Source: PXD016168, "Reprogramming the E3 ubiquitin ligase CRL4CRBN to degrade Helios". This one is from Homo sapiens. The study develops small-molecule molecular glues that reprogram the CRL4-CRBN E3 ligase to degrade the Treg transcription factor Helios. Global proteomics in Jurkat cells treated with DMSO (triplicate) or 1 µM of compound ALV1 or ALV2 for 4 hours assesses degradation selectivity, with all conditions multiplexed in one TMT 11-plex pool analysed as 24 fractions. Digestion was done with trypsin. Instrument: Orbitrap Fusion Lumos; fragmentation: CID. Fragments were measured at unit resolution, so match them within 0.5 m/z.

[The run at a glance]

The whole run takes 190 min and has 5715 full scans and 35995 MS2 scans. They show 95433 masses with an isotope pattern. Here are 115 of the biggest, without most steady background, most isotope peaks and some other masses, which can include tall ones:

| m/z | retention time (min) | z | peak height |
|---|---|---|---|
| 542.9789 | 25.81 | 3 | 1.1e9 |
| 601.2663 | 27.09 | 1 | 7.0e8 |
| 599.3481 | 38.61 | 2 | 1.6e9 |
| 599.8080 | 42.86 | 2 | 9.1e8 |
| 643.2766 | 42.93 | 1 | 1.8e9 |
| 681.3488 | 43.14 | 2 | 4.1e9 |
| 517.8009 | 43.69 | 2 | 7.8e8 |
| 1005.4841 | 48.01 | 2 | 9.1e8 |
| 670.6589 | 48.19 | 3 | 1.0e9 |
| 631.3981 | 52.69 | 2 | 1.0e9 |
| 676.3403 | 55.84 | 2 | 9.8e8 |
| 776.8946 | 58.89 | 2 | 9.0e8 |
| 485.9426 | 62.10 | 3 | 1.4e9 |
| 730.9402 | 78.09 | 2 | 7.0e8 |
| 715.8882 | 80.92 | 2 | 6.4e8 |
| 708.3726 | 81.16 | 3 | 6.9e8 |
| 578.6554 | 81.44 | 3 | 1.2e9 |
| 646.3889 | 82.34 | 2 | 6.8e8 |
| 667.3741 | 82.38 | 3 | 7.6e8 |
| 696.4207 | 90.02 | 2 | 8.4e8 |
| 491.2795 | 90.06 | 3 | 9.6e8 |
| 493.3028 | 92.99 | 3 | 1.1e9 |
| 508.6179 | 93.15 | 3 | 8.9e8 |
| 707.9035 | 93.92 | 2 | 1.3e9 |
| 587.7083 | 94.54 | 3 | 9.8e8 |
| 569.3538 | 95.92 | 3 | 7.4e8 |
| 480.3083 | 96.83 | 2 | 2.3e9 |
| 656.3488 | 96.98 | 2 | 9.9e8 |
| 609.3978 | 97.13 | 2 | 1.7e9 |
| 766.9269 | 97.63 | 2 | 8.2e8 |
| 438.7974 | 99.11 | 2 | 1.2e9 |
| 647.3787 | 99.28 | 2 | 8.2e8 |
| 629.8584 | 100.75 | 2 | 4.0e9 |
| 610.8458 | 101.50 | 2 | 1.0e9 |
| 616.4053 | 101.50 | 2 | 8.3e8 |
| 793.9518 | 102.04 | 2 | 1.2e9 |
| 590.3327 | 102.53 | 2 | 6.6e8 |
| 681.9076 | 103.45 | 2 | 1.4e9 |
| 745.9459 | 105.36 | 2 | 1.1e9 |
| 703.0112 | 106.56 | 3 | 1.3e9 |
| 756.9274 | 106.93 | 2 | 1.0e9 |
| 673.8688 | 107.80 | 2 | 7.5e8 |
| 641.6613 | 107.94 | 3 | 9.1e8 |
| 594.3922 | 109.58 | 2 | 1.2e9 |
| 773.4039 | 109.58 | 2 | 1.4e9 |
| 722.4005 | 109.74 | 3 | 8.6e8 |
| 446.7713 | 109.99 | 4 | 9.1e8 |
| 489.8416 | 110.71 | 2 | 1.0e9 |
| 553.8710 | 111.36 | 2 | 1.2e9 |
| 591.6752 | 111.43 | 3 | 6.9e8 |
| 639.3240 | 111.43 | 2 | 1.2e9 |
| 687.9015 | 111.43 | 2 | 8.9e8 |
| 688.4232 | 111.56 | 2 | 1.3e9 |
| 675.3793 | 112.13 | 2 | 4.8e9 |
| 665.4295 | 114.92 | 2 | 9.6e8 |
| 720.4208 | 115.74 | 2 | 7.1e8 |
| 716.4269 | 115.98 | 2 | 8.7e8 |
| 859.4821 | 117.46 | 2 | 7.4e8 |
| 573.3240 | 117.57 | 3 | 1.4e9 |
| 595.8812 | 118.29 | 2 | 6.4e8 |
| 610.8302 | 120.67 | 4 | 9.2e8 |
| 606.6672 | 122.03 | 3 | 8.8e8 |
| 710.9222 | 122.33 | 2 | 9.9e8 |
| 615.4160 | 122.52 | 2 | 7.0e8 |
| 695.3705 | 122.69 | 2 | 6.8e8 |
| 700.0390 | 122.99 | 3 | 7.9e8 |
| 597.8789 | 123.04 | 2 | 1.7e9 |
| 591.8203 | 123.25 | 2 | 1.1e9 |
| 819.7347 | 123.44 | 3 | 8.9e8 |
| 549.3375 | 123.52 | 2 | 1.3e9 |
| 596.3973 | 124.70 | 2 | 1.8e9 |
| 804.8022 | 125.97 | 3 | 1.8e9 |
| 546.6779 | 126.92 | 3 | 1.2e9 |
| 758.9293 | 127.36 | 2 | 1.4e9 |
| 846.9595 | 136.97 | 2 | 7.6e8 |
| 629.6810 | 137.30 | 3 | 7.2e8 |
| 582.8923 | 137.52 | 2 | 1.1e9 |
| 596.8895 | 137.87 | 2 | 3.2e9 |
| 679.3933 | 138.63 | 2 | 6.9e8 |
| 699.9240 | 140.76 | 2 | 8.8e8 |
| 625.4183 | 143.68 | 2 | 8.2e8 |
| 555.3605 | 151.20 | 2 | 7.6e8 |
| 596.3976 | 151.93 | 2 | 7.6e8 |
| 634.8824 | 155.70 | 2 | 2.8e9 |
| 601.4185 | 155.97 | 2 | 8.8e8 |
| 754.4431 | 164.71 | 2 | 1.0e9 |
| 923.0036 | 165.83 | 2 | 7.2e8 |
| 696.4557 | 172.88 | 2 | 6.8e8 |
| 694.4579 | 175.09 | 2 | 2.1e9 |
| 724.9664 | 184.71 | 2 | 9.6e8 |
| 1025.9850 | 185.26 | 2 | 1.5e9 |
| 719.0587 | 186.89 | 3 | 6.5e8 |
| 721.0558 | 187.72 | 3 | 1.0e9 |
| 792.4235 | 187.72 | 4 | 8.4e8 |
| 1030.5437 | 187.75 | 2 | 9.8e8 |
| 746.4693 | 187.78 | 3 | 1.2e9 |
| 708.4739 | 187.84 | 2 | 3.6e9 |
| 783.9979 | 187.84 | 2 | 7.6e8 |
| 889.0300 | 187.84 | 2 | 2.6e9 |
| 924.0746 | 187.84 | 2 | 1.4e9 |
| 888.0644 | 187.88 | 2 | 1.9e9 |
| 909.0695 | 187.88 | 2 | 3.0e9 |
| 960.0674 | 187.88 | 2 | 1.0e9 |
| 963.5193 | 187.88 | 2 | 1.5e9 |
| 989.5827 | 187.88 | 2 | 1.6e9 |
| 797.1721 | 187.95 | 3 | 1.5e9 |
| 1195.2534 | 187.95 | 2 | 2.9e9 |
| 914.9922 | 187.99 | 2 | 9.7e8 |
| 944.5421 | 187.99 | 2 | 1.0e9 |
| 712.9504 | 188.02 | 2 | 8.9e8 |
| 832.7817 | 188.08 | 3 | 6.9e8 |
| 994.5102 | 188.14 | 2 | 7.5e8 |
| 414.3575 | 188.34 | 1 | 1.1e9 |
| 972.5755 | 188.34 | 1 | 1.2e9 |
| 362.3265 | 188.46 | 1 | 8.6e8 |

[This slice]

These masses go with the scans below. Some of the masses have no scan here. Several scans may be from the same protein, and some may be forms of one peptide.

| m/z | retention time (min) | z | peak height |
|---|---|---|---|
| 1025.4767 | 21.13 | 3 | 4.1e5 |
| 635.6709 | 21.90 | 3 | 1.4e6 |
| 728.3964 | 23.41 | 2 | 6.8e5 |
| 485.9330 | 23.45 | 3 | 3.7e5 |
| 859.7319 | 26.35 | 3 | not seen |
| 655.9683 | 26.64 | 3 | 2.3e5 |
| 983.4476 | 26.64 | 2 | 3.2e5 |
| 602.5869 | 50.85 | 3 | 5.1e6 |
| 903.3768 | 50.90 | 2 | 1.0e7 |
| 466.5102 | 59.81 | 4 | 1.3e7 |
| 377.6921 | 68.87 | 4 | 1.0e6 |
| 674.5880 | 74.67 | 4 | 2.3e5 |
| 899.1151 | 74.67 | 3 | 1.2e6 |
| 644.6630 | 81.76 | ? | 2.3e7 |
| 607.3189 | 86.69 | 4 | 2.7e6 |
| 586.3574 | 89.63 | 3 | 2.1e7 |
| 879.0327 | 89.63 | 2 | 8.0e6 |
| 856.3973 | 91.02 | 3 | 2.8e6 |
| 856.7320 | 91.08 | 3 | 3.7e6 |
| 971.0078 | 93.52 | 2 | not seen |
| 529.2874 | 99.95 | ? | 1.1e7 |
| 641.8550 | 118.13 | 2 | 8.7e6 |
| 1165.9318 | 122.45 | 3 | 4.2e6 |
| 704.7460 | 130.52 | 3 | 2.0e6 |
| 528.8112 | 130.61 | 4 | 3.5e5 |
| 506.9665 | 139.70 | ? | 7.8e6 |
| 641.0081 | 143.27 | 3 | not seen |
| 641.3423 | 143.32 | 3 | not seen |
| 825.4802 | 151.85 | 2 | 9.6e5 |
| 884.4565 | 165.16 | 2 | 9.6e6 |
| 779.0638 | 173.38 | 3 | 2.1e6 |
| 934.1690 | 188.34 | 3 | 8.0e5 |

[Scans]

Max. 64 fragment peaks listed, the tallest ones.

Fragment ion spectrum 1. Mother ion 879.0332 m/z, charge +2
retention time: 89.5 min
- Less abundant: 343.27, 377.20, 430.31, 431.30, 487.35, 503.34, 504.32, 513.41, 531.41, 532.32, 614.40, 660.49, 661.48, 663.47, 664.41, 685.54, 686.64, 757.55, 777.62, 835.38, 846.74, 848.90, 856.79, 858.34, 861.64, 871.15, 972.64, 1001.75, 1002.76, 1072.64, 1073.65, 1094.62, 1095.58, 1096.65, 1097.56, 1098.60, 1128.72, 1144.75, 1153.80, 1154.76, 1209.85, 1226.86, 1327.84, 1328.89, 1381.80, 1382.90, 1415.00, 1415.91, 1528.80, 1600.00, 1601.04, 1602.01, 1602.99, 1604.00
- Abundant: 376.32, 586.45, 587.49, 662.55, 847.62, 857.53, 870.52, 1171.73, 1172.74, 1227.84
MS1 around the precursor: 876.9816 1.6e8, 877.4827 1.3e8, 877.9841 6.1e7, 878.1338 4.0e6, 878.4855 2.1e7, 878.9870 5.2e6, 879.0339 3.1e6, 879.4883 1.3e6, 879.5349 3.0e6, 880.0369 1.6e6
Peak labels:
| m/z | ion |
|---|---|
| 376.32 | y1 +K(tmt) |
| 586.45 | y3 +PI |
| 685.54 | y4 +V |
| 1001.75 | y7 +TNT |
| 1226.86 | y9 +PQ |
| 1327.84 | y10 +T |
| 1415.00 | y11 +S |
| 343.27 | b1 +(tmt)-I |
| 430.31 | b2 +S |
| 531.41 | b3 +T |
| 857.53 | b6 +PQT |
| 1072.64 | b8 +NT |
| 1171.73 | b9 +V |
| 1381.80 | b11 +PI |
| 1209.85 | y9-NH3 |
| 513.41 | b3-H2O |
| 1154.76 | b9-NH3 |
| 503.34 | a3 |
| 870.52 | precursor-H2O²⁺ |
| 377.20 | y1 M+1 |
| 686.64 | y4 M+1 |
| 858.34 | b6 M+1 |
Likeliest peptide: (tmt)-ISTPQTNTVPIK(tmt)
Estimated confidence: almost certain, 99%

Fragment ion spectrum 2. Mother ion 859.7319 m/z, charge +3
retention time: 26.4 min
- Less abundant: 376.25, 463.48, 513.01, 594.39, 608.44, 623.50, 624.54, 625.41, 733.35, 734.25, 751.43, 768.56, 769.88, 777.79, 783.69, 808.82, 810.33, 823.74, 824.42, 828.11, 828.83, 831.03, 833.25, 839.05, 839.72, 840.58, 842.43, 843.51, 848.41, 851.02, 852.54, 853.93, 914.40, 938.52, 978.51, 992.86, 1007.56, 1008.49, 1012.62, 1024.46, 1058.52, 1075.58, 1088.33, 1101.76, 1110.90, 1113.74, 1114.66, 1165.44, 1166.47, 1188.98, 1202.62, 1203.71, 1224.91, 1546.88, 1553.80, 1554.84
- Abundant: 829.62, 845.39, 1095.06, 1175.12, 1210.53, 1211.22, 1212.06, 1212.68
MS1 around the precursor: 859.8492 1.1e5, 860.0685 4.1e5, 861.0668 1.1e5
Peak labels:
| m/z | ion |
|---|---|
| 463.48 | y2 +SK(tmt) |
| 623.50 | y3 +C(cam) |
| 751.43 | y4 +Q |
| 852.54 | y5 +T |
| 1012.62 | y6 +C(cam) |
| 1113.74 | y7 +T |
| 1553.80 | y12 |
| 777.79 | y12²⁺ |
| 992.86 | y15²⁺ +C(cam)NR |
| 594.39 | b3 +(tmt)-C(cam)GF |
| 1024.46 | b6 +C(cam)NR |
| 513.01 | b6²⁺ |
| 783.69 | b12²⁺ |
| 1101.76 | b17²⁺ |
| 768.56 | y12-H2O²⁺ |
| 1007.56 | b6-NH3 |
| 840.58 | a5 |
| 853.93 | precursor-H2O³⁺ |
| 624.54 | y3 M+1 |
| 1008.49 | b6-NH3 M+1 |
| 1114.66 | y7 M+1 |
Likeliest peptide: (tmt)-C(cam)GFC(cam)NRPGATNTC(cam)TQC(cam)SK(tmt)
Estimated confidence: almost certain, 99%

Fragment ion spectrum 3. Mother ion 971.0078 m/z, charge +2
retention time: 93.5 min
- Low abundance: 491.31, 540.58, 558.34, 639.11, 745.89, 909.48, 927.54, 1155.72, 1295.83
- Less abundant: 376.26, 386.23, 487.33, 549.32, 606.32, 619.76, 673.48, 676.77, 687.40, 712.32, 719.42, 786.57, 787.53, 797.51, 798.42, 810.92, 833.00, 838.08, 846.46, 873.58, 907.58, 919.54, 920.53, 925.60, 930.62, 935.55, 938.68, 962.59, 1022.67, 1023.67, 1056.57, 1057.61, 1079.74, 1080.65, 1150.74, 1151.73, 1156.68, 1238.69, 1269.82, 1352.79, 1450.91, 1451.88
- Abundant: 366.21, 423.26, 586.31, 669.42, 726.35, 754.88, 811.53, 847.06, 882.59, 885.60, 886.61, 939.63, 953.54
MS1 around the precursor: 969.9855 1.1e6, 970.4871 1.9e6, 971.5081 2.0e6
Peak labels:
| m/z | ion |
|---|---|
| 491.31 | y5 |
| 919.54 | y11 |
| 1056.57 | y12 +H |
| 1155.72 | y13 +V |
| 487.33 | b3 +(tmt)-AGE |
| 673.48 | b5 +SV |
| 786.57 | b6 +L |
| 885.60 | b7 +V |
| 1022.67 | b8 +H |
| 1079.74 | b9 +G |
| 1150.74 | b10 +A |
| 676.77 | b13²⁺ +SGG |
| 1450.91 | b14 +V |
| 726.35 | b14²⁺ |
| 754.88 | b15²⁺ +G |
| 846.46 | b17²⁺ +LA |
| 687.40 | y8-NH3 |
| 787.53 | b6 M+1 |
Likeliest peptide: (tmt)-AGESVLVHGASGGVGLAAC(cam)
Estimated confidence: almost certain, 99%

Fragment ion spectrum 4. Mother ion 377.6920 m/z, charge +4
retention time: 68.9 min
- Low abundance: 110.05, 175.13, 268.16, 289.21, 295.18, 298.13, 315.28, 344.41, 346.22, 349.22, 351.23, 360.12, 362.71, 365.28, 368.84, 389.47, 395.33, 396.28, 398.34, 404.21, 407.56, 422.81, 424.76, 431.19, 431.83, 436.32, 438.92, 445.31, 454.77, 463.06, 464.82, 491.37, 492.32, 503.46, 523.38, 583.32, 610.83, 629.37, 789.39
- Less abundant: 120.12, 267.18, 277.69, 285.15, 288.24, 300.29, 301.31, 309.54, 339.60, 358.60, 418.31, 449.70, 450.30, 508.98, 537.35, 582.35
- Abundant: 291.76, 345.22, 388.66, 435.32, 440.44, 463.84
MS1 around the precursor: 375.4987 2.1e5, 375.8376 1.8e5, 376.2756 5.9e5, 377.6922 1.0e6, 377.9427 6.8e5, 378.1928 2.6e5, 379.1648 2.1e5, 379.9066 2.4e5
Peak labels:
| m/z | ion |
|---|---|
| 175.13 | y1 +R |
| 288.24 | y2 +L |
| 435.32 | y3 +F |
| 291.76 | y4²⁺ +F |
| 440.44 | y6²⁺ +C(cam)H |
| 508.98 | y7²⁺ +H |
| 339.60 | y7³⁺ |
| 388.66 | y8³⁺ +F |
| 345.22 | b1 +(tmt)-D |
| 492.32 | b2 +F |
| 315.28 | b3²⁺ +H |
| 789.39 | b4 +C(cam) |
| 463.84 | b5²⁺ +H |
| 537.35 | b6²⁺ +F |
| 418.31 | y3-NH3 |
| 582.35 | y4 or y8²⁺ |
| 120.12 | immonium F |
| 436.32 | y3 M+1 |
Likeliest peptide: (tmt)-DFHC(cam)HFFLR
Estimated confidence: almost certain, 99%

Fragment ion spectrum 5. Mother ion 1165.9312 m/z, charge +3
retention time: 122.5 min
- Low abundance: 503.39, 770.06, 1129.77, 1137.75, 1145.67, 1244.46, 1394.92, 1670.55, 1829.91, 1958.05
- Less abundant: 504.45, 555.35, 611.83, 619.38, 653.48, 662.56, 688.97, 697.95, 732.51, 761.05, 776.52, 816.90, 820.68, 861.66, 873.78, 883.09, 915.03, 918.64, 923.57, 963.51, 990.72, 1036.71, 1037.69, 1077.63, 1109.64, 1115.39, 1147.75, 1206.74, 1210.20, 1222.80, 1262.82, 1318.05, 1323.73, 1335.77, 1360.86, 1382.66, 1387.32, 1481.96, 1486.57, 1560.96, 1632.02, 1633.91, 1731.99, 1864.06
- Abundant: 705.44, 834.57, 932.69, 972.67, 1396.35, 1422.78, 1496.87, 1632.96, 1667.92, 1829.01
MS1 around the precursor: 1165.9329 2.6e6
Peak labels:
| m/z | ion |
|---|---|
| 504.45 | y2 +QK(tmt) |
| 619.38 | y3 +D |
| 732.51 | y4 +L |
| 861.66 | y5 +E |
| 990.72 | y6 +E |
| 1077.63 | y7 +S |
| 1206.74 | y8 +E |
| 1335.77 | y9 +E |
| 1422.78 | y10 +S |
| 1632.96 | y12 +PI |
| 816.90 | y12²⁺ |
| 1731.99 | y13 +V |
| 1829.01 | y14 +P |
| 915.03 | y14²⁺ |
| 1958.05 | y15 +E |
| 1137.75 | y19²⁺ |
| 1262.82 | y21²⁺ +HI |
| 1360.86 | y23²⁺ +PV |
| 1396.35 | y24²⁺ +A |
| 503.39 | b3 +(tmt)-SSV |
| 705.44 | b5 +SD |
| 776.52 | b6 +A |
| 972.67 | b8 +PV |
| 1109.64 | b9 +H |
| 555.35 | b9²⁺ |
| 1222.80 | b10 +I |
| 611.83 | b10²⁺ |
| 1323.73 | b11 +T |
| 662.56 | b11²⁺ |
| 1394.92 | b12 +A |
| 697.95 | b12²⁺ |
| 1481.96 | b13 +S |
| 770.06 | b14²⁺ +G |
| 1667.92 | b15 +E |
| 834.57 | b15²⁺ |
| 883.09 | b16²⁺ +P |
| 1864.06 | b17 +V |
| 932.69 | b17²⁺ |
| 1037.69 | b19²⁺ +PI |
| 1145.67 | b21²⁺ +SE |
| 1210.20 | b22²⁺ +E |
| 1382.66 | b25²⁺ +SEE |
| 1496.87 | b27²⁺ +LD |
| 1560.96 | b28²⁺ +Q |
| 1387.32 | y24-H2O²⁺ |
| 688.97 | b12-H2O²⁺ |
| 761.05 | b14-H2O²⁺ |
| 923.57 | b17-H2O²⁺ |
| 1633.91 | y12 M+1 |
| 1829.91 | y14 M+1 |
Likeliest peptide: (tmt)-SSVSDAPVHITASGEPVPISEESEELDQK(tmt)
Estimated confidence: almost certain, 99%

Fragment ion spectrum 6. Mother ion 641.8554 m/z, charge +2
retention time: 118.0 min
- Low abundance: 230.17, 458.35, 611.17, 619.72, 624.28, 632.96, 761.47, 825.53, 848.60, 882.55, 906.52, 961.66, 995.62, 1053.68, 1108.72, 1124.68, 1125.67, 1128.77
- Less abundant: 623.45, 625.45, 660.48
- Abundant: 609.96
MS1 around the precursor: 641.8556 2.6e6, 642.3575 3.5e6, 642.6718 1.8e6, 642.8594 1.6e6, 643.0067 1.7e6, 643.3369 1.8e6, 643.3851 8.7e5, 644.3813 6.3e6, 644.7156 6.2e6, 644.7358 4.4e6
Peak labels:
| m/z | ion |
|---|---|
| 660.48 | y6 |
| 623.45 | b3 +(tmt)-FMD |
| 882.55 | b6 +TSA |
| 995.62 | b7 +L |
| 1108.72 | b8 +I |
| 632.96 | precursor-H2O²⁺ |
| 624.28 | b3 M+1 |
Likeliest peptide: (tmt)-FMDTSALIR
Estimated confidence: highly likely, 90%

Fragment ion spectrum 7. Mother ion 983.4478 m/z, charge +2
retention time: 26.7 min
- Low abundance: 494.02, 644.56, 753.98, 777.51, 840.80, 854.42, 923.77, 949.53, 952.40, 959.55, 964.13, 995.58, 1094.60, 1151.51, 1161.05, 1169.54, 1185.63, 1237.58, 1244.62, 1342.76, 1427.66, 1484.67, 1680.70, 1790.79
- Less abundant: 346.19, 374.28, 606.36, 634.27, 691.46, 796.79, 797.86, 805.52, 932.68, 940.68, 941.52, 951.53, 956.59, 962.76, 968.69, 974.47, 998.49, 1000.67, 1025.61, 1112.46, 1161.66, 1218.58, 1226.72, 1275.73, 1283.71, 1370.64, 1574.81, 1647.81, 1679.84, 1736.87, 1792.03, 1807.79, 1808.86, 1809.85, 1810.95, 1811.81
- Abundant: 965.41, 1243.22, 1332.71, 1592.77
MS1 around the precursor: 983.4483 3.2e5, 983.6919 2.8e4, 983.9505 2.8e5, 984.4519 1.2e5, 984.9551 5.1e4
Peak labels:
| m/z | ion |
|---|---|
| 854.42 | y10 |
| 998.49 | y12 +GS |
| 1161.66 | y13 +Y |
| 1218.58 | y14 +G |
| 1275.73 | y15 +G |
| 1332.71 | y16 +G |
| 1592.77 | y18 +PY |
| 1679.84 | y19 +S |
| 374.28 | b2 +(tmt)-GS |
| 634.27 | b4 +PY |
| 691.46 | b5 +G |
| 805.52 | b7 +GG |
| 968.69 | b8 +Y |
| 1025.61 | b9 +G |
| 1169.54 | b11 +SG |
| 1226.72 | b12 +G |
| 1283.71 | b13 +G |
| 1370.64 | b14 +S |
| 1427.66 | b15 +G |
| 1484.67 | b16 +G |
| 1647.81 | b17 +Y |
| 1792.03 | b19 +GS |
| 1574.81 | y18-H2O |
| 951.53 | b8-NH3 |
| 1094.60 | b10-H2O |
| 1151.51 | b11-H2O |
| 346.19 | a2 |
| 606.36 | a4 |
| 777.51 | a7 |
| 940.68 | a8 |
| 1342.76 | a14 |
| 974.47 | precursor-H2O²⁺ |
| 952.40 | b8-NH3 M+1 |
| 1680.70 | y19 M+1 |
Likeliest peptide: (tmt)-GSPYGGGYGSGGGSGGYGSR
Estimated confidence: almost certain, 99%

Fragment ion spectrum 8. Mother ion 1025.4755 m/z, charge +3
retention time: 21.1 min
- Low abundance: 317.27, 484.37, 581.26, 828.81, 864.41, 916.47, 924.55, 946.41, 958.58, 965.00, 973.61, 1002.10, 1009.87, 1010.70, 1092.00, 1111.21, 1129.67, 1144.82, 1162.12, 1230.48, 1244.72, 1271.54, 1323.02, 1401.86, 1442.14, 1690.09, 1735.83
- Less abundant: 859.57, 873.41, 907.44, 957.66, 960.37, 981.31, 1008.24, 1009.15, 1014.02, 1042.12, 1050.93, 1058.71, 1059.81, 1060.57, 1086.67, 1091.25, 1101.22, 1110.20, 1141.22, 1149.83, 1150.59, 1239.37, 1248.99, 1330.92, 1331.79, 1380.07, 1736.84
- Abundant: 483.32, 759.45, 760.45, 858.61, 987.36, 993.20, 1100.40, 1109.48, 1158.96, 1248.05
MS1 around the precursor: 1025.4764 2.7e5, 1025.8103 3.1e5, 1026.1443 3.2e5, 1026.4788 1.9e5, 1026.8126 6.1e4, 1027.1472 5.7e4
Peak labels:
| m/z | ion |
|---|---|
| 759.45 | y7 |
| 858.61 | y8 +V |
| 957.66 | y9 +V |
| 1058.71 | y10 +T |
| 1129.67 | y11 +A |
| 1690.09 | y17 |
| 1248.05 | y25²⁺ |
| 1380.07 | y27²⁺ +PS(ph) |
| 317.27 | b1 +(tmt)-S |
| 581.26 | b3 +PS(ph) |
| 916.47 | b16²⁺ |
| 973.61 | b17²⁺ +N |
| 1009.15 | b18²⁺ +A |
| 1059.81 | b19²⁺ +T |
| 1158.96 | b21²⁺ +VV |
| 483.32 | b3-H3PO4 |
| 1086.67 | b9-H3PO4 |
| 924.55 | b17-H3PO4²⁺ |
| 960.37 | b18-H3PO4²⁺ |
| 1010.70 | b19-H3PO4²⁺ |
| 1100.40 | b20-H2O²⁺ |
| 1149.83 | b21-H2O²⁺ |
| 1323.02 | b25-H3PO4²⁺ |
| 1050.93 | b19-H2O²⁺ or b19-NH3²⁺ |
| 1109.48 | b20²⁺ or b21-H3PO4²⁺ |
| 1330.92 | y13 or y27-H3PO4²⁺ |
| 993.20 | precursor-H3PO4³⁺ |
| 484.37 | b3-H3PO4 M+1 |
| 760.45 | y7 M+1 |
| 859.57 | y8 M+1 |
| 958.58 | y9 M+1 |
Likeliest peptide: (tmt)-SPS(ph)PGPNHTSNSSNASNATVVPQNSSAR
Estimated confidence: more likely than not, 80%
Close rivals: (tmt)-S(ph)PSPGPNHTSNSSNASNATVVPQNSSAR, less likely, 10%
The fragments leave the site open.

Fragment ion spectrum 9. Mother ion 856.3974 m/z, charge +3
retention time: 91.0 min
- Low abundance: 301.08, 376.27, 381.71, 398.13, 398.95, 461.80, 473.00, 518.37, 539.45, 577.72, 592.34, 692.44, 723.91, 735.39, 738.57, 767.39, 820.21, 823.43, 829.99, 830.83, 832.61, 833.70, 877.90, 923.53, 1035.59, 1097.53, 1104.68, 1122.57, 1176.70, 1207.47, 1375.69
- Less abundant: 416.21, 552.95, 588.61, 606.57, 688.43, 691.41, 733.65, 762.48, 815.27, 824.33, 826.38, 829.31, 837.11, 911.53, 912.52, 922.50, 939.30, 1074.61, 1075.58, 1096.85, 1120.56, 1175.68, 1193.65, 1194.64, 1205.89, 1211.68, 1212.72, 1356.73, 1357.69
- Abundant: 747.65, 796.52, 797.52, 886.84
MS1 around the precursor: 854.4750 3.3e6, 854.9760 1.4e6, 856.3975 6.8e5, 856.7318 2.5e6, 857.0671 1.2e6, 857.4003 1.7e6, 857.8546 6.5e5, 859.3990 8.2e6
Peak labels:
| m/z | ion |
|---|---|
| 376.27 | y1 +K(tmt) |
| 539.45 | y2 +Y |
| 796.52 | y4 +PC(cam) |
| 398.95 | y4²⁺ |
| 911.53 | y5 +D |
| 1074.61 | y6 +Y |
| 1211.68 | y7 +H |
| 606.57 | y7²⁺ |
| 823.43 | y11²⁺ |
| 939.30 | y13²⁺ +AC(cam) |
| 416.21 | b2 +(tmt)-VS |
| 691.41 | b4 +C(cam)D |
| 762.48 | b5 +A |
| 922.50 | b6 +C(cam) |
| 1035.59 | b7 +L |
| 1122.57 | b8 +S |
| 1193.65 | b9 +A |
| 1356.73 | b10 +Y |
| 747.65 | b11²⁺ +H |
| 829.31 | b12²⁺ +Y |
| 886.84 | b13²⁺ +D |
| 1357.69 | y8-NH3 |
| 692.44 | b4 M+1 |
| 797.52 | y4 M+1 |
| 912.52 | y5 M+1 |
| 923.53 | b6 M+1 |
| 1075.58 | y6 M+1 |
| 1212.72 | y7 M+1 |
Likeliest peptide: (tmt)-VSC(cam)DAC(cam)LSAYHYDPC(cam)YK(tmt)
Estimated confidence: almost certain, 99%

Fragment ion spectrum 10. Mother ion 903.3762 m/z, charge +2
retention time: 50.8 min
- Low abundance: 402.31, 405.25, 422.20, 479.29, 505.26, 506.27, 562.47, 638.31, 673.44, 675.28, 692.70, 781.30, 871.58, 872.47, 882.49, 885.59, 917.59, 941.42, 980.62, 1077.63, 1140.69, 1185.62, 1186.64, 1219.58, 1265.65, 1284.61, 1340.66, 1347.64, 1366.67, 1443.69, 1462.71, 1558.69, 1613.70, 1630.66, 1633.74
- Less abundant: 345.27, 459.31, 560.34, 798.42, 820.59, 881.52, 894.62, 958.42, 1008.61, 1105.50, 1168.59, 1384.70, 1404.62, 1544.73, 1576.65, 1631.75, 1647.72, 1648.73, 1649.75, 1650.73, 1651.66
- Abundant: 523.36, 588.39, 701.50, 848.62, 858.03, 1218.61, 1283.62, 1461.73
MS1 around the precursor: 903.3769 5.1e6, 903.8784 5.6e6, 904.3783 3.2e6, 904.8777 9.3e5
Peak labels:
| m/z | ion |
|---|---|
| 422.20 | y3 +C(cam)SR |
| 523.36 | y4 +T |
| 638.31 | y5 +D |
| 798.42 | y6 +C(cam) |
| 958.42 | y7 +C(cam) |
| 1105.50 | y8 +F |
| 1218.61 | y9 +L |
| 1347.64 | y10 +E |
| 1404.62 | y11 +G |
| 1461.73 | y12 +G |
| 345.27 | b1 +(tmt)-D |
| 402.31 | b2 +G |
| 459.31 | b3 +G |
| 588.39 | b4 +E |
| 701.50 | b5 +L |
| 848.62 | b6 +F |
| 1008.61 | b7 +C(cam) |
| 1168.59 | b8 +C(cam) |
| 1283.62 | b9 +D |
| 1384.70 | b10 +T |
| 1544.73 | b11 +C(cam) |
| 1631.75 | b12 +S |
| 405.25 | y3-NH3 |
| 505.26 | y4-H2O |
| 781.30 | y6-NH3 |
| 941.42 | y7-NH3 |
| 1443.69 | y12-H2O |
| 1265.65 | b9-H2O |
| 1366.67 | b10-H2O |
| 1613.70 | b12-H2O |
| 560.34 | a4 |
| 673.44 | a5 |
| 820.59 | a6 |
| 980.62 | a7 |
| 1140.69 | a8 |
| 894.62 | precursor-H2O²⁺ |
| 1219.58 | y9 M+1 |
| 1284.61 | b9 M+1 |
| 1462.71 | y12 M+1 |
Likeliest peptide: (tmt)-DGGELFC(cam)C(cam)DTC(cam)SR
Estimated confidence: almost certain, 99%

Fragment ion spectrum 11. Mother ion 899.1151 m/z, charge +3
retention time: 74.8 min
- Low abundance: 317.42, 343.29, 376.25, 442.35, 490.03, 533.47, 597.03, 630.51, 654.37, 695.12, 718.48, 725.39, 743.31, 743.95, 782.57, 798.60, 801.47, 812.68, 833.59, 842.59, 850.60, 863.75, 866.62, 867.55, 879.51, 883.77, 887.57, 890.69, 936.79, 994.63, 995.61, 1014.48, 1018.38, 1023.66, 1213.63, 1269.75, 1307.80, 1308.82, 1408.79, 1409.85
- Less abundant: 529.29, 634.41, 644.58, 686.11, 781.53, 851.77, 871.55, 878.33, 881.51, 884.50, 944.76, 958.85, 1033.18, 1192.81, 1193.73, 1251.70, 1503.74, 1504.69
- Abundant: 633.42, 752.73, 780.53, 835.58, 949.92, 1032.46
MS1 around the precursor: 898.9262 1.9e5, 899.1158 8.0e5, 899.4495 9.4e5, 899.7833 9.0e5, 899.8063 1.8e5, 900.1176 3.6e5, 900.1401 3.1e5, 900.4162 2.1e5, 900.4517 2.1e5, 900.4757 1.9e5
Peak labels:
| m/z | ion |
|---|---|
| 633.42 | y3 +PC(cam)K(tmt) |
| 780.53 | y4 +F |
| 994.63 | y6 +TI |
| 1192.81 | y8 +PT |
| 597.03 | y8²⁺ |
| 1307.80 | y9 +D |
| 654.37 | y9²⁺ |
| 1408.79 | y10 +T |
| 725.39 | b5 |
| 812.68 | b6 +S |
| 1014.48 | b8 +TT |
| 644.58 | b11²⁺ +SGE |
| 695.12 | b12²⁺ +T |
| 1503.74 | b13 +D |
| 752.73 | b13²⁺ |
| 851.77 | b15²⁺ +PT |
| 958.85 | b17²⁺ +TI |
| 1032.46 | b18²⁺ +F |
| 1269.75 | b11-H2O |
| 634.41 | y3 M+1 |
| 781.53 | y4 M+1 |
| 995.61 | y6 M+1 |
| 1193.73 | y8 M+1 |
| 1308.82 | y9 M+1 |
| 1504.69 | b13 M+1 |
Likeliest peptide: (tmt)-SSPSHSTTSGETDPTTIFPC(cam)K(tmt)
Estimated confidence: almost certain, 99%

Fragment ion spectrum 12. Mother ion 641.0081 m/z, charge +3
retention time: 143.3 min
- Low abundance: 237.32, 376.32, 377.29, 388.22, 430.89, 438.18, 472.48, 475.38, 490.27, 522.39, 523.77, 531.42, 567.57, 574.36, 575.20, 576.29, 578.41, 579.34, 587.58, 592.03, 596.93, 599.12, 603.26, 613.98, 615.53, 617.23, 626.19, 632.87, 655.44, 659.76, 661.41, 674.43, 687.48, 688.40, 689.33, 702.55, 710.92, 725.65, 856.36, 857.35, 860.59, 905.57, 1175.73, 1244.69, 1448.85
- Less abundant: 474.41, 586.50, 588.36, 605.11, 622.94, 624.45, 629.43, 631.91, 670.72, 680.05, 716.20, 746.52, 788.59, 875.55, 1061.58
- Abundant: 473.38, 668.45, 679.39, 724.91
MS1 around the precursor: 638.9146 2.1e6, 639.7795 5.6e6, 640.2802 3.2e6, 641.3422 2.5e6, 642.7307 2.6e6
Peak labels:
| m/z | ion |
|---|---|
| 376.32 | y1 +K(tmt) |
| 473.38 | y2 +P |
| 237.32 | y2²⁺ |
| 586.50 | y3 +L |
| 746.52 | y4 +C(cam) |
| 860.59 | y5 +N |
| 430.89 | y5²⁺ |
| 567.57 | y7²⁺ +SW |
| 624.45 | y8²⁺ +N |
| 490.27 | b2 +(tmt)-EM |
| 603.26 | b3 +L |
| 674.43 | b4 +A |
| 788.59 | b5 +N |
| 875.55 | b6 +S |
| 1061.58 | b7 +W |
| 531.42 | b7²⁺ |
| 1175.73 | b8 +N |
| 588.36 | b8²⁺ |
| 668.45 | b9²⁺ +C(cam) |
| 1448.85 | b10 +L |
| 724.91 | b10²⁺ |
| 522.39 | b7-H2O²⁺ |
| 579.34 | b8-H2O²⁺ |
| 377.29 | y1 M+1 |
| 474.41 | y2 M+1 |
| 587.58 | y3 M+1 |
Likeliest peptide: (tmt)-EMLANSWNC(cam)LPK(tmt)
Estimated confidence: almost certain, 99%

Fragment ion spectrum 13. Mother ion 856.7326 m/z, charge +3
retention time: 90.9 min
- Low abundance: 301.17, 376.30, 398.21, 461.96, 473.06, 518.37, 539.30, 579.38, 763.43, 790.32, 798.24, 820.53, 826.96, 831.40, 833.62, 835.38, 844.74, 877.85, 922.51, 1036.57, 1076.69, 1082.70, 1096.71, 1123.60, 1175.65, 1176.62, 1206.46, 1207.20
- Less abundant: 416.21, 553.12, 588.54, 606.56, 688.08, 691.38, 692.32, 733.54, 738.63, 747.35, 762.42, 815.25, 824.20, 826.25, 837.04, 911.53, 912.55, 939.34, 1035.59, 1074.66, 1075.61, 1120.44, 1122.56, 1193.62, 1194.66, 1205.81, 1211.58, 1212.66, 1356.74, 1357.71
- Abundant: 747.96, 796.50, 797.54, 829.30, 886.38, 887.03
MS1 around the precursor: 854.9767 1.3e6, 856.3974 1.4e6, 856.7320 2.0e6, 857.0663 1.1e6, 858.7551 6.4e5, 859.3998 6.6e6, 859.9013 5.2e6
Peak labels:
| m/z | ion |
|---|---|
| 376.30 | y1 +K(tmt) |
| 796.50 | y4 +PC(cam)Y |
| 911.53 | y5 +D |
| 1074.66 | y6 +Y |
| 1211.58 | y7 +H |
| 606.56 | y7²⁺ |
| 688.08 | y8²⁺ +Y |
| 939.34 | y13²⁺ |
| 416.21 | b2 +(tmt)-VS |
| 691.38 | b4 +C(cam)D |
| 762.42 | b5 +A |
| 922.51 | b6 +C(cam) |
| 1035.59 | b7 +L |
| 1122.56 | b8 +S |
| 1193.62 | b9 +A |
| 829.30 | b12²⁺ +YHY |
| 886.38 | b13²⁺ +D |
| 1096.71 | b16²⁺ +PC(cam)Y |
| 1357.71 | y8-NH3 |
| 553.12 | b8-H2O²⁺ |
| 1175.65 | b9-H2O |
| 747.35 | b11²⁺ or y16³⁺ |
| 1356.74 | b10 or y8-H2O |
| 692.32 | b4 M+1 |
| 763.43 | b5 M+1 |
| 797.54 | y4 M+1 |
| 912.55 | y5 M+1 |
| 1036.57 | b7 M+1 |
| 1075.61 | y6 M+1 |
| 1123.60 | b8 M+1 |
| 1212.66 | y7 M+1 |
Likeliest peptide: (tmt)-VSC(cam)DAC(cam)LSAYHYDPC(cam)YK(tmt) at M+1
Estimated confidence: almost certain, 99%

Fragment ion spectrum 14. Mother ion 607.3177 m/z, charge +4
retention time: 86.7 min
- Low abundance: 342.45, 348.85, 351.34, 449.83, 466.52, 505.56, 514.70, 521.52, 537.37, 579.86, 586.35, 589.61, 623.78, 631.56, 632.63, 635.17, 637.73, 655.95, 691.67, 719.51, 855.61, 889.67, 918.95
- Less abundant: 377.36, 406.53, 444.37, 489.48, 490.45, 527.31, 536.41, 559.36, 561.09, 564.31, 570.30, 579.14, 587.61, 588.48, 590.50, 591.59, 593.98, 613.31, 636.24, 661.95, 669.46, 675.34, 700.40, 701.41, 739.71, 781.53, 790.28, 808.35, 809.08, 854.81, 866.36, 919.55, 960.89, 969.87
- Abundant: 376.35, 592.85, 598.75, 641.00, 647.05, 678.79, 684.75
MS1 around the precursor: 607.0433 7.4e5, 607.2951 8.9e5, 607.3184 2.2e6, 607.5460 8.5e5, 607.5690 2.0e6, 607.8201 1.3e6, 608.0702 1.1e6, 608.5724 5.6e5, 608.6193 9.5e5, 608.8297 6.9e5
Peak labels:
| m/z | ion |
|---|---|
| 376.35 | y1 +K(tmt) |
| 489.48 | y2 +L |
| 590.50 | y3 +T |
| 719.51 | y4 +E |
| 809.08 | y11²⁺ |
| 739.71 | b10²⁺ |
| 790.28 | b11²⁺ +T |
| 854.81 | b12²⁺ +E |
| 570.30 | b12³⁺ |
| 647.05 | b14³⁺ +ET |
| 684.75 | b15³⁺ +L |
| 701.41 | y4-H2O |
| 669.46 | a4 |
| 377.36 | y1 M+1 |
| 490.45 | y2 M+1 |
| 591.59 | y3 M+1 |
Likeliest peptide: (tmt)-GWSHIHNTWETEETLK(tmt)
Estimated confidence: almost certain, 99%

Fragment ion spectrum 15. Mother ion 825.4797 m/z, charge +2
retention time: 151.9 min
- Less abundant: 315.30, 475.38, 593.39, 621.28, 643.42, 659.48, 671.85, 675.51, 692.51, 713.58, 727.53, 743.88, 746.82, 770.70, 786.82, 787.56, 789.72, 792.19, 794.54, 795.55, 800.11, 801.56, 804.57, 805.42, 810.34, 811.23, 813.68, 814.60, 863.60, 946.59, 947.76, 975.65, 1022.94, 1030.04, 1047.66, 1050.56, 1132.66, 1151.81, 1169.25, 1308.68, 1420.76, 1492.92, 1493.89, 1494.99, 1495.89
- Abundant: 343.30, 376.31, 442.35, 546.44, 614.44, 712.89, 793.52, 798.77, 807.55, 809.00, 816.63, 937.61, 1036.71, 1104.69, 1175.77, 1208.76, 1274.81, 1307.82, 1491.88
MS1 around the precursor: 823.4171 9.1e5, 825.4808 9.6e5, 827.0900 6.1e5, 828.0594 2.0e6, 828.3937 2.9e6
Peak labels:
| m/z | ion |
|---|---|
| 376.31 | y1 +K(tmt) |
| 475.38 | y2 +V |
| 546.44 | y3 +A |
| 675.51 | y4 +E |
| 937.61 | y6 +DF |
| 1036.71 | y7 +V |
| 1151.81 | y8 +D |
| 1208.76 | y9 +G |
| 1307.82 | y10 +V |
| 343.30 | b1 +(tmt)-L |
| 442.35 | b2 +V |
| 614.44 | b4 +GD |
| 713.58 | b5 +V |
| 975.65 | b7 +DF |
| 1104.69 | b8 +E |
| 1175.77 | b9 +A |
| 1274.81 | b10 +V |
| 804.57 | y5-H2O |
| 315.30 | a1 |
| 816.63 | precursor-H2O²⁺ |
| 805.42 | y5-H2O M+1 |
| 1308.68 | y10 M+1 |
Likeliest peptide: (tmt)-LVGDVDFEAVK(tmt)
Estimated confidence: almost certain, 99%

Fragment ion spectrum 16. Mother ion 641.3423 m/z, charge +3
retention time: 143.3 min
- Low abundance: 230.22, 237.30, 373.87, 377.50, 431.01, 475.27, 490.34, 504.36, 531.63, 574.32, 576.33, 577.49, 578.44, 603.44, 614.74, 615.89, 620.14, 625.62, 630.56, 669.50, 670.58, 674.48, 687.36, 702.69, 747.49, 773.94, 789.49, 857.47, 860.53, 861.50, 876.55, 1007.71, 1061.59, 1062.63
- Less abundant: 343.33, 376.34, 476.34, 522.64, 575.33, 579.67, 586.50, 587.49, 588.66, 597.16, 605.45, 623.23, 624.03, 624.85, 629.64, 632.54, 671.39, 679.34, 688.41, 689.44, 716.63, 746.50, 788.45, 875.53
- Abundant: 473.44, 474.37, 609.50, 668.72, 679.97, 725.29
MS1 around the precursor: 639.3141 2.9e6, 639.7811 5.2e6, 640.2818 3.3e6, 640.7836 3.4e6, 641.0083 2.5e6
Peak labels:
| m/z | ion |
|---|---|
| 376.34 | y1 +K(tmt) |
| 473.44 | y2 +P |
| 586.50 | y3 +L |
| 746.50 | y4 +C(cam) |
| 860.53 | y5 +N |
| 716.63 | y10²⁺ |
| 490.34 | b2 +(tmt)-EM |
| 603.44 | b3 +L |
| 674.48 | b4 +A |
| 788.45 | b5 +N |
| 875.53 | b6 +S |
| 1061.59 | b7 +W |
| 588.66 | b8²⁺ +N |
| 668.72 | b9²⁺ +C(cam) |
| 725.29 | b10²⁺ +L |
| 575.33 | a3 |
| 474.37 | y2 M+1 |
| 789.49 | b5 M+1 |
Likeliest peptide: (tmt)-EMLANSWNC(cam)LPK(tmt) at M+1
Estimated confidence: highly likely, 90%
Close rivals: (tmt)-EMLANSWN(deam)C(cam)LPK(tmt), less likely, 5%
Either deamidation, or the instrument picked a heavier isotope.

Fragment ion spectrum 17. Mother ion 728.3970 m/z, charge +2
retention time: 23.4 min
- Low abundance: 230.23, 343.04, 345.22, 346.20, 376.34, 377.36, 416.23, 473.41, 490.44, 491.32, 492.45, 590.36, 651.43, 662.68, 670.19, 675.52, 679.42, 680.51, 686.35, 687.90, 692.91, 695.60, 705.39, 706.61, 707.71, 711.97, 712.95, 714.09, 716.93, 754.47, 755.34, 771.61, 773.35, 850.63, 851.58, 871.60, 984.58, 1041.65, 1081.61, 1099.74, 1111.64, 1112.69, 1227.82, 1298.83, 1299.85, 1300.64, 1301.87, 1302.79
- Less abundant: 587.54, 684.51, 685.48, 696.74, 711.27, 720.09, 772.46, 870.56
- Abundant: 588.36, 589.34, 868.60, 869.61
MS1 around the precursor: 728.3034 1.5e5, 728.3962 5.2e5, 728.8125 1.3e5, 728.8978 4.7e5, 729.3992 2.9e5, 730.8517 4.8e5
Peak labels:
| m/z | ion |
|---|---|
| 376.34 | y1 +K(tmt) |
| 490.44 | y2 +N |
| 587.54 | y3 +P |
| 684.51 | y4 +P |
| 868.60 | y6 +PS |
| 345.22 | b1 +(tmt)-D |
| 588.36 | b4 +AGD |
| 685.48 | b5 +P |
| 772.46 | b6 +S |
| 869.61 | b7 +P |
| 686.35 | b5 M+1 |
| 870.56 | b7 M+1 |
Likeliest peptide: (tmt)-DAGDPSPPNK(tmt)
Estimated confidence: almost certain, 99%

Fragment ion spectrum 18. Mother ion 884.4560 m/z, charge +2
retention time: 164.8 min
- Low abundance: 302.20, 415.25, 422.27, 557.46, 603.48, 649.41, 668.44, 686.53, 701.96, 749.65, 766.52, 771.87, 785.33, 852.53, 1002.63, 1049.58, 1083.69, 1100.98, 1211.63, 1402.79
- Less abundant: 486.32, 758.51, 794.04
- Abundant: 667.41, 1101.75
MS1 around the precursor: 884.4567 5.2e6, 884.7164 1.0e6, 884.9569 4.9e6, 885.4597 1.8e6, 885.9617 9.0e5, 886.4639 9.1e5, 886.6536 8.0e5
Peak labels:
| m/z | ion |
|---|---|
| 667.41 | y6 |
| 766.52 | y7 +V |
| 557.46 | b3 +(tmt)-TIL |
| 686.53 | b4 +E |
| 1002.63 | b7 +SND |
| 1101.75 | b8 +V |
| 1402.79 | b11 +PGM(ox) |
| 649.41 | y6-H2O |
| 1083.69 | b8-H2O |
Likeliest peptide: (tmt)-TILESNDVPGM(ox)LAY
Estimated confidence: highly likely, 90%

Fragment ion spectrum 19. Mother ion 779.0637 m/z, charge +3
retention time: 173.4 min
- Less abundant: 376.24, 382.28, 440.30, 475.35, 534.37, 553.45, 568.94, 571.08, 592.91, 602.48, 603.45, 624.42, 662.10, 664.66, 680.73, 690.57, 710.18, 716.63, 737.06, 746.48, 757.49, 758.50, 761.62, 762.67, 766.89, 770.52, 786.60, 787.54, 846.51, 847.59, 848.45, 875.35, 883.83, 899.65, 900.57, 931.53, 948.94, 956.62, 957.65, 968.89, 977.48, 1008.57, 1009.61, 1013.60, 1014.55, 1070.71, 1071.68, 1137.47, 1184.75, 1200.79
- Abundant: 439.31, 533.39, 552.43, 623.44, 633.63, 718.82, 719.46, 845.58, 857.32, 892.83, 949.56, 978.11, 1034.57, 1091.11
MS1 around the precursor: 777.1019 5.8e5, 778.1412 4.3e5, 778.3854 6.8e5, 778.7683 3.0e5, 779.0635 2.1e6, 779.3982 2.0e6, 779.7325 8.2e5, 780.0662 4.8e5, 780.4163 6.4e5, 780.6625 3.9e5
Peak labels:
| m/z | ion |
|---|---|
| 382.28 | y3 +LIH |
| 439.31 | y4 +G |
| 552.43 | y5 +L |
| 623.44 | y6 +A |
| 786.60 | y7 +Y |
| 899.65 | y8 +L |
| 956.62 | y9 +G |
| 1013.60 | y10 +G |
| 1070.71 | y11 +G |
| 664.66 | y13²⁺ +QE |
| 533.39 | b3 +(tmt)-DTS |
| 845.58 | b7 |
| 1008.57 | b8 +Y |
| 633.63 | b10²⁺ +QE |
| 662.10 | b11²⁺ +G |
| 690.57 | b12²⁺ +G |
| 718.82 | b13²⁺ +G |
| 857.32 | b15²⁺ +LY |
| 892.83 | b16²⁺ +A |
| 977.48 | b18²⁺ +LG |
| 737.06 | y14-H2O²⁺ |
| 440.30 | y4 M+1 |
| 534.37 | b3 M+1 |
| 553.45 | y5 M+1 |
| 846.51 | b7 M+1 |
| 1014.55 | y10 M+1 |
| 1071.68 | y11 M+1 |
Likeliest peptide: (tmt)-DTSPGSAYQEGGGLYALGLIH
Estimated confidence: almost certain, 99%

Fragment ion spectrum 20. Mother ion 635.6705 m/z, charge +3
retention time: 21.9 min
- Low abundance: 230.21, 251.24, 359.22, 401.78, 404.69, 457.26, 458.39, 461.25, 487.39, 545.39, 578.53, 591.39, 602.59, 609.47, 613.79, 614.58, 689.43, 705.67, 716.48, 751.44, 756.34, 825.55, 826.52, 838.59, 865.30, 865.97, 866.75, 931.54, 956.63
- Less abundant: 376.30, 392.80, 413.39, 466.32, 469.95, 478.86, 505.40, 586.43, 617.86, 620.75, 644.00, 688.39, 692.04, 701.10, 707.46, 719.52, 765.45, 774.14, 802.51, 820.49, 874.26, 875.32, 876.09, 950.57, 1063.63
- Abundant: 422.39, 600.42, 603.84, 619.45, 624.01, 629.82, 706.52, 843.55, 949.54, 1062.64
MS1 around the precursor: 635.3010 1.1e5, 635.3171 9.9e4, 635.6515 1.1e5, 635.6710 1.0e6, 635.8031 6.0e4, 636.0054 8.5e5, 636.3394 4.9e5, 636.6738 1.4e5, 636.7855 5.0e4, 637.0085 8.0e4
Peak labels:
| m/z | ion |
|---|---|
| 376.30 | y1 +K(tmt) |
| 505.40 | y2 +E |
| 619.45 | y3 +N |
| 706.52 | y4 +S |
| 843.55 | y5 +H |
| 422.39 | y5²⁺ |
| 956.63 | y6 +L |
| 478.86 | y6²⁺ |
| 774.14 | y12²⁺ |
| 359.22 | b1 +(tmt)-E |
| 545.39 | b3 +VS |
| 719.52 | b5 +SS |
| 820.49 | b6 +T |
| 949.54 | b7 +E |
| 1062.64 | b8 +L |
| 600.42 | b9²⁺ +H |
| 644.00 | b10²⁺ +S |
| 701.10 | b11²⁺ +N |
| 487.39 | y2-H2O |
| 825.55 | y5-H2O |
| 469.95 | y6-H2O²⁺ |
| 802.51 | b6-H2O |
| 401.78 | b6-H2O²⁺ |
| 931.54 | b7-H2O |
| 466.32 | b7-H2O²⁺ |
| 692.04 | b11-H2O²⁺ |
| 629.82 | precursor-H2O³⁺ |
| 707.46 | y4 M+1 |
| 950.57 | b7 M+1 |
| 1063.63 | b8 M+1 |
Likeliest peptide: (tmt)-EVSSSTELHSNEK(tmt)
Estimated confidence: almost certain, 99%

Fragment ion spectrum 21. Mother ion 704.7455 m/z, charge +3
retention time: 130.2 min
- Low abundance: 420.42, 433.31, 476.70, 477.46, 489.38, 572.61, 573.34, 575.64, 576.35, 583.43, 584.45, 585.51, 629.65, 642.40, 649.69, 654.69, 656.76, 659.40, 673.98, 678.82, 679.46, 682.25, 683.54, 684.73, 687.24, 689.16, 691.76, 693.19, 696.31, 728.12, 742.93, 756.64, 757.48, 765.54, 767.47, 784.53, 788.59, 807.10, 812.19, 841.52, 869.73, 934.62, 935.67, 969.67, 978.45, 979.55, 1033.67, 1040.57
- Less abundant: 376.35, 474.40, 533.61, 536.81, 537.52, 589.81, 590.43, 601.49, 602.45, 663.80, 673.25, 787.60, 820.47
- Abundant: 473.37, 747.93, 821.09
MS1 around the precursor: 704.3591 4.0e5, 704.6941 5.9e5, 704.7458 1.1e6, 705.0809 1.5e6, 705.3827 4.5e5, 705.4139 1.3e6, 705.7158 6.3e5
Peak labels:
| m/z | ion |
|---|---|
| 376.35 | y1 +K(tmt) |
| 473.37 | y2 +P |
| 601.49 | y3 +Q |
| 787.60 | y5 +SV |
| 934.62 | y6 +F |
| 533.61 | b8²⁺ |
| 589.81 | b9²⁺ +I |
| 663.80 | b10²⁺ +F |
| 820.47 | b13²⁺ +SVQ |
| 583.43 | y3-H2O |
| 584.45 | y3-NH3 |
| 683.54 | y4-NH3 |
| 474.40 | y2 M+1 |
| 585.51 | y3-NH3 M+1 |
| 602.45 | y3 M+1 |
| 788.59 | y5 M+1 |
Likeliest peptide: (tmt)-AAHSNEILIFSVQPK(tmt)
Estimated confidence: almost certain, 99%

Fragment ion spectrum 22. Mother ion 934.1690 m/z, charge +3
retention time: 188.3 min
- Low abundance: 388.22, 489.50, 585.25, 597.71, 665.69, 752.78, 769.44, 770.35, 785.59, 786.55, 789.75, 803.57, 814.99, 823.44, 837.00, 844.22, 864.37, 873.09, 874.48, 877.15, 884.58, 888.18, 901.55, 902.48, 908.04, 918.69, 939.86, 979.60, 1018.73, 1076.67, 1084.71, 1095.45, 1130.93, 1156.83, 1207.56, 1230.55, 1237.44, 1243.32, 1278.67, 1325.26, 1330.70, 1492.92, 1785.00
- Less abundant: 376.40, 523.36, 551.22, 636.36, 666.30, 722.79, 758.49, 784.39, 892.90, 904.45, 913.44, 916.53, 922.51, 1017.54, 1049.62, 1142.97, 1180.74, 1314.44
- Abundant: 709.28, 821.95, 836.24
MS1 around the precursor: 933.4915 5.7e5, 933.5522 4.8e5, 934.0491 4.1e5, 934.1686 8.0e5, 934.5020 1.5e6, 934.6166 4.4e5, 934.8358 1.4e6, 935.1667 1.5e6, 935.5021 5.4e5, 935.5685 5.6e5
Peak labels:
| m/z | ion |
|---|---|
| 388.22 | y4 |
| 758.49 | y7 +QLE |
| 1017.54 | y10 +SGD |
| 769.44 | b6 |
| 1330.70 | b11 |
| 666.30 | b11²⁺ |
| 722.79 | b12²⁺ +L |
| 786.55 | b13²⁺ +Q |
| 836.24 | b14²⁺ +V |
| 892.90 | b15²⁺ +L |
| 1142.97 | b20²⁺ |
| 913.44 | y9-NH3 |
| 1018.73 | y10 M+1 |
Likeliest peptide: (tmt)-NAVLAAMAEMVLQVLSGDQLEAAAR
Estimated confidence: highly likely, 90%

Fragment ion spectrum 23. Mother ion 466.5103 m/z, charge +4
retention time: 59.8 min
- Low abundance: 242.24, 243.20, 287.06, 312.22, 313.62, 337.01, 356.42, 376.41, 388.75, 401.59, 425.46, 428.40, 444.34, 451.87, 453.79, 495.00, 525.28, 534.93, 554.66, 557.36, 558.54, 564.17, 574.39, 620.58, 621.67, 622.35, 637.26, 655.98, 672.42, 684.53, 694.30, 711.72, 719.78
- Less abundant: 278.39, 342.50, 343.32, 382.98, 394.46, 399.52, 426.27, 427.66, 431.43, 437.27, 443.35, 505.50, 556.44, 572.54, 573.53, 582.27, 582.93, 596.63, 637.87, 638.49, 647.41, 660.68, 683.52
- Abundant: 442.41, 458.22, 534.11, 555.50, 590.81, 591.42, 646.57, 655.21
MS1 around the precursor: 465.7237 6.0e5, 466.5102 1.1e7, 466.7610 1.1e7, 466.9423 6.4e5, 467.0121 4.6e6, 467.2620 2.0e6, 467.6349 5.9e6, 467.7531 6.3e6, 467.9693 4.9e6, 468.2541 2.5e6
Peak labels:
| m/z | ion |
|---|---|
| 426.27 | y3 +NHR |
| 573.53 | y4 +F |
| 505.50 | y8²⁺ |
| 534.11 | y9²⁺ +G |
| 590.81 | y10²⁺ +N |
| 394.46 | y10³⁺ |
| 655.21 | y11²⁺ +Q |
| 442.41 | b2 +(tmt)-IV |
| 555.50 | b3 +L |
| 683.52 | b4 +Q |
| 443.35 | b2 M+1 |
| 556.44 | b3 M+1 |
| 574.39 | y4 M+1 |
| 684.53 | b4 M+1 |
Likeliest peptide: (tmt)-IVLQNGAHEVFNHR
Estimated confidence: almost certain, 99%

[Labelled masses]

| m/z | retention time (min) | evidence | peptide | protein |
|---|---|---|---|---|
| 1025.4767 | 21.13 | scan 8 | (tmt)-SPS(ph)PGPNHTSNSSNASNATVVPQNSSAR (site uncertain) | WAC |
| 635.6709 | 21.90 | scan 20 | (tmt)-EVSSSTELHSNEK(tmt) | PLCG1 |
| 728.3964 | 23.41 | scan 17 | (tmt)-DAGDPSPPNK(tmt) | WAC |
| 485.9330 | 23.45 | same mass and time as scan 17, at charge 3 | (tmt)-DAGDPSPPNK(tmt) | WAC |
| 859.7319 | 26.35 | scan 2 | (tmt)-C(cam)GFC(cam)NRPGATNTC(cam)TQC(cam)SK(tmt) | SPATA2 |
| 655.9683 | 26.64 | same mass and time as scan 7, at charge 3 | (tmt)-GSPYGGGYGSGGGSGGYGSR | HNRNPA3 |
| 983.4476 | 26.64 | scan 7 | (tmt)-GSPYGGGYGSGGGSGGYGSR | HNRNPA3 |
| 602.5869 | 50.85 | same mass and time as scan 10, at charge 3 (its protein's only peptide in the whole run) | (tmt)-DGGELFC(cam)C(cam)DTC(cam)SR | SP140L (or a close relative) (rests on one peptide) |
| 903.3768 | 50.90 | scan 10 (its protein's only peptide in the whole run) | (tmt)-DGGELFC(cam)C(cam)DTC(cam)SR | SP140L (or a close relative) (rests on one peptide) |
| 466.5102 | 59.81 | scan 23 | (tmt)-IVLQNGAHEVFNHR | CRYZ |
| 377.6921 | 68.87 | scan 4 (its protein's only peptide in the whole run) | (tmt)-DFHC(cam)HFFLR | PLEKHG4 (rests on one peptide) |
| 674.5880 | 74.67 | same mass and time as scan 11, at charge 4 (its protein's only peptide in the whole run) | (tmt)-SSPSHSTTSGETDPTTIFPC(cam)K(tmt) | TRERF1 (rests on one peptide) |
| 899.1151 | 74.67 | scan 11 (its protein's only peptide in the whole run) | (tmt)-SSPSHSTTSGETDPTTIFPC(cam)K(tmt) | TRERF1 (rests on one peptide) |
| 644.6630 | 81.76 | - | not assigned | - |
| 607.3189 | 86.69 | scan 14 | (tmt)-GWSHIHNTWETEETLK(tmt) | CHD1 |
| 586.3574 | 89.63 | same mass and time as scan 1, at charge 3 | (tmt)-ISTPQTNTVPIK(tmt) | WAC |
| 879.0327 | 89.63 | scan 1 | (tmt)-ISTPQTNTVPIK(tmt) | WAC |
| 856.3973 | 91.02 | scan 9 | (tmt)-VSC(cam)DAC(cam)LSAYHYDPC(cam)YK(tmt) | SPATA2 |
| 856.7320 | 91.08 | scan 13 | (tmt)-VSC(cam)DAC(cam)LSAYHYDPC(cam)YK(tmt) at M+1 | SPATA2 |
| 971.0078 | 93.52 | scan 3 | (tmt)-AGESVLVHGASGGVGLAAC(cam) | CRYZ |
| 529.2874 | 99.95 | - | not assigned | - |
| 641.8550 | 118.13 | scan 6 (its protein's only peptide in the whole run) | (tmt)-FMDTSALIR | MFNG (rests on one peptide) |
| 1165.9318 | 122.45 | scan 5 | (tmt)-SSVSDAPVHITASGEPVPISEESEELDQK(tmt) | CHD1 |
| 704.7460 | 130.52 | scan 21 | (tmt)-AAHSNEILIFSVQPK(tmt) | KLHDC2 |
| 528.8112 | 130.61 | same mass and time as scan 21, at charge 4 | (tmt)-AAHSNEILIFSVQPK(tmt) | KLHDC2 |
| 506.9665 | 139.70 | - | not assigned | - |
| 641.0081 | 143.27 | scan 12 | (tmt)-EMLANSWNC(cam)LPK(tmt) | KLHDC2 |
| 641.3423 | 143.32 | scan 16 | (tmt)-EMLANSWNC(cam)LPK(tmt) at M+1 | KLHDC2 |
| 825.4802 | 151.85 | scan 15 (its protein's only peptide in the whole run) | (tmt)-LVGDVDFEAVK(tmt) | MTHFD2L (rests on one peptide) |
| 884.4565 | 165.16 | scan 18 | (tmt)-TILESNDVPGM(ox)LAY | PSMD1 |
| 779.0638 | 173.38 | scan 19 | (tmt)-DTSPGSAYQEGGGLYALGLIH | PSMD1 |
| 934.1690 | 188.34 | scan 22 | (tmt)-NAVLAAMAEMVLQVLSGDQLEAAAR | NCAPD2 |

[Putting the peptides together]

- Scans 1, 8 and 17: 3 peptides of WW domain-containing adapter protein with coiled-coil (WAC, Q9BTA9). These scans cover residues 48-57, 455-466 and 523-550 of its 647 residues.
- Scans 2, 9 and 13: 2 peptides of Spermatogenesis-associated protein 2 (SPATA2, Q9UM82). These scans cover residues 460-494 of its 520 residues.
- Scans 3 and 23: 2 peptides of Quinone oxidoreductase (CRYZ, Q08257). These scans cover residues 148-166 and 188-201 of its 329 residues.
- Scans 5 and 14: 2 peptides of Chromodomain-helicase-DNA-binding protein 1 (CHD1, O14646). These scans cover residues 324-339 and 1384-1412 of its 1710 residues.
- Scans 12, 16 and 21: 2 peptides of Kelch domain-containing protein 2 (KLHDC2, Q9Y2U9). These scans cover residues 348-362 and 377-388 of its 406 residues.
- Scans 18 and 19: 2 peptides of 26S proteasome non-ATPase regulatory subunit 1 (PSMD1, Q99460). These scans cover residues 166-179 and 430-450 of its 953 residues.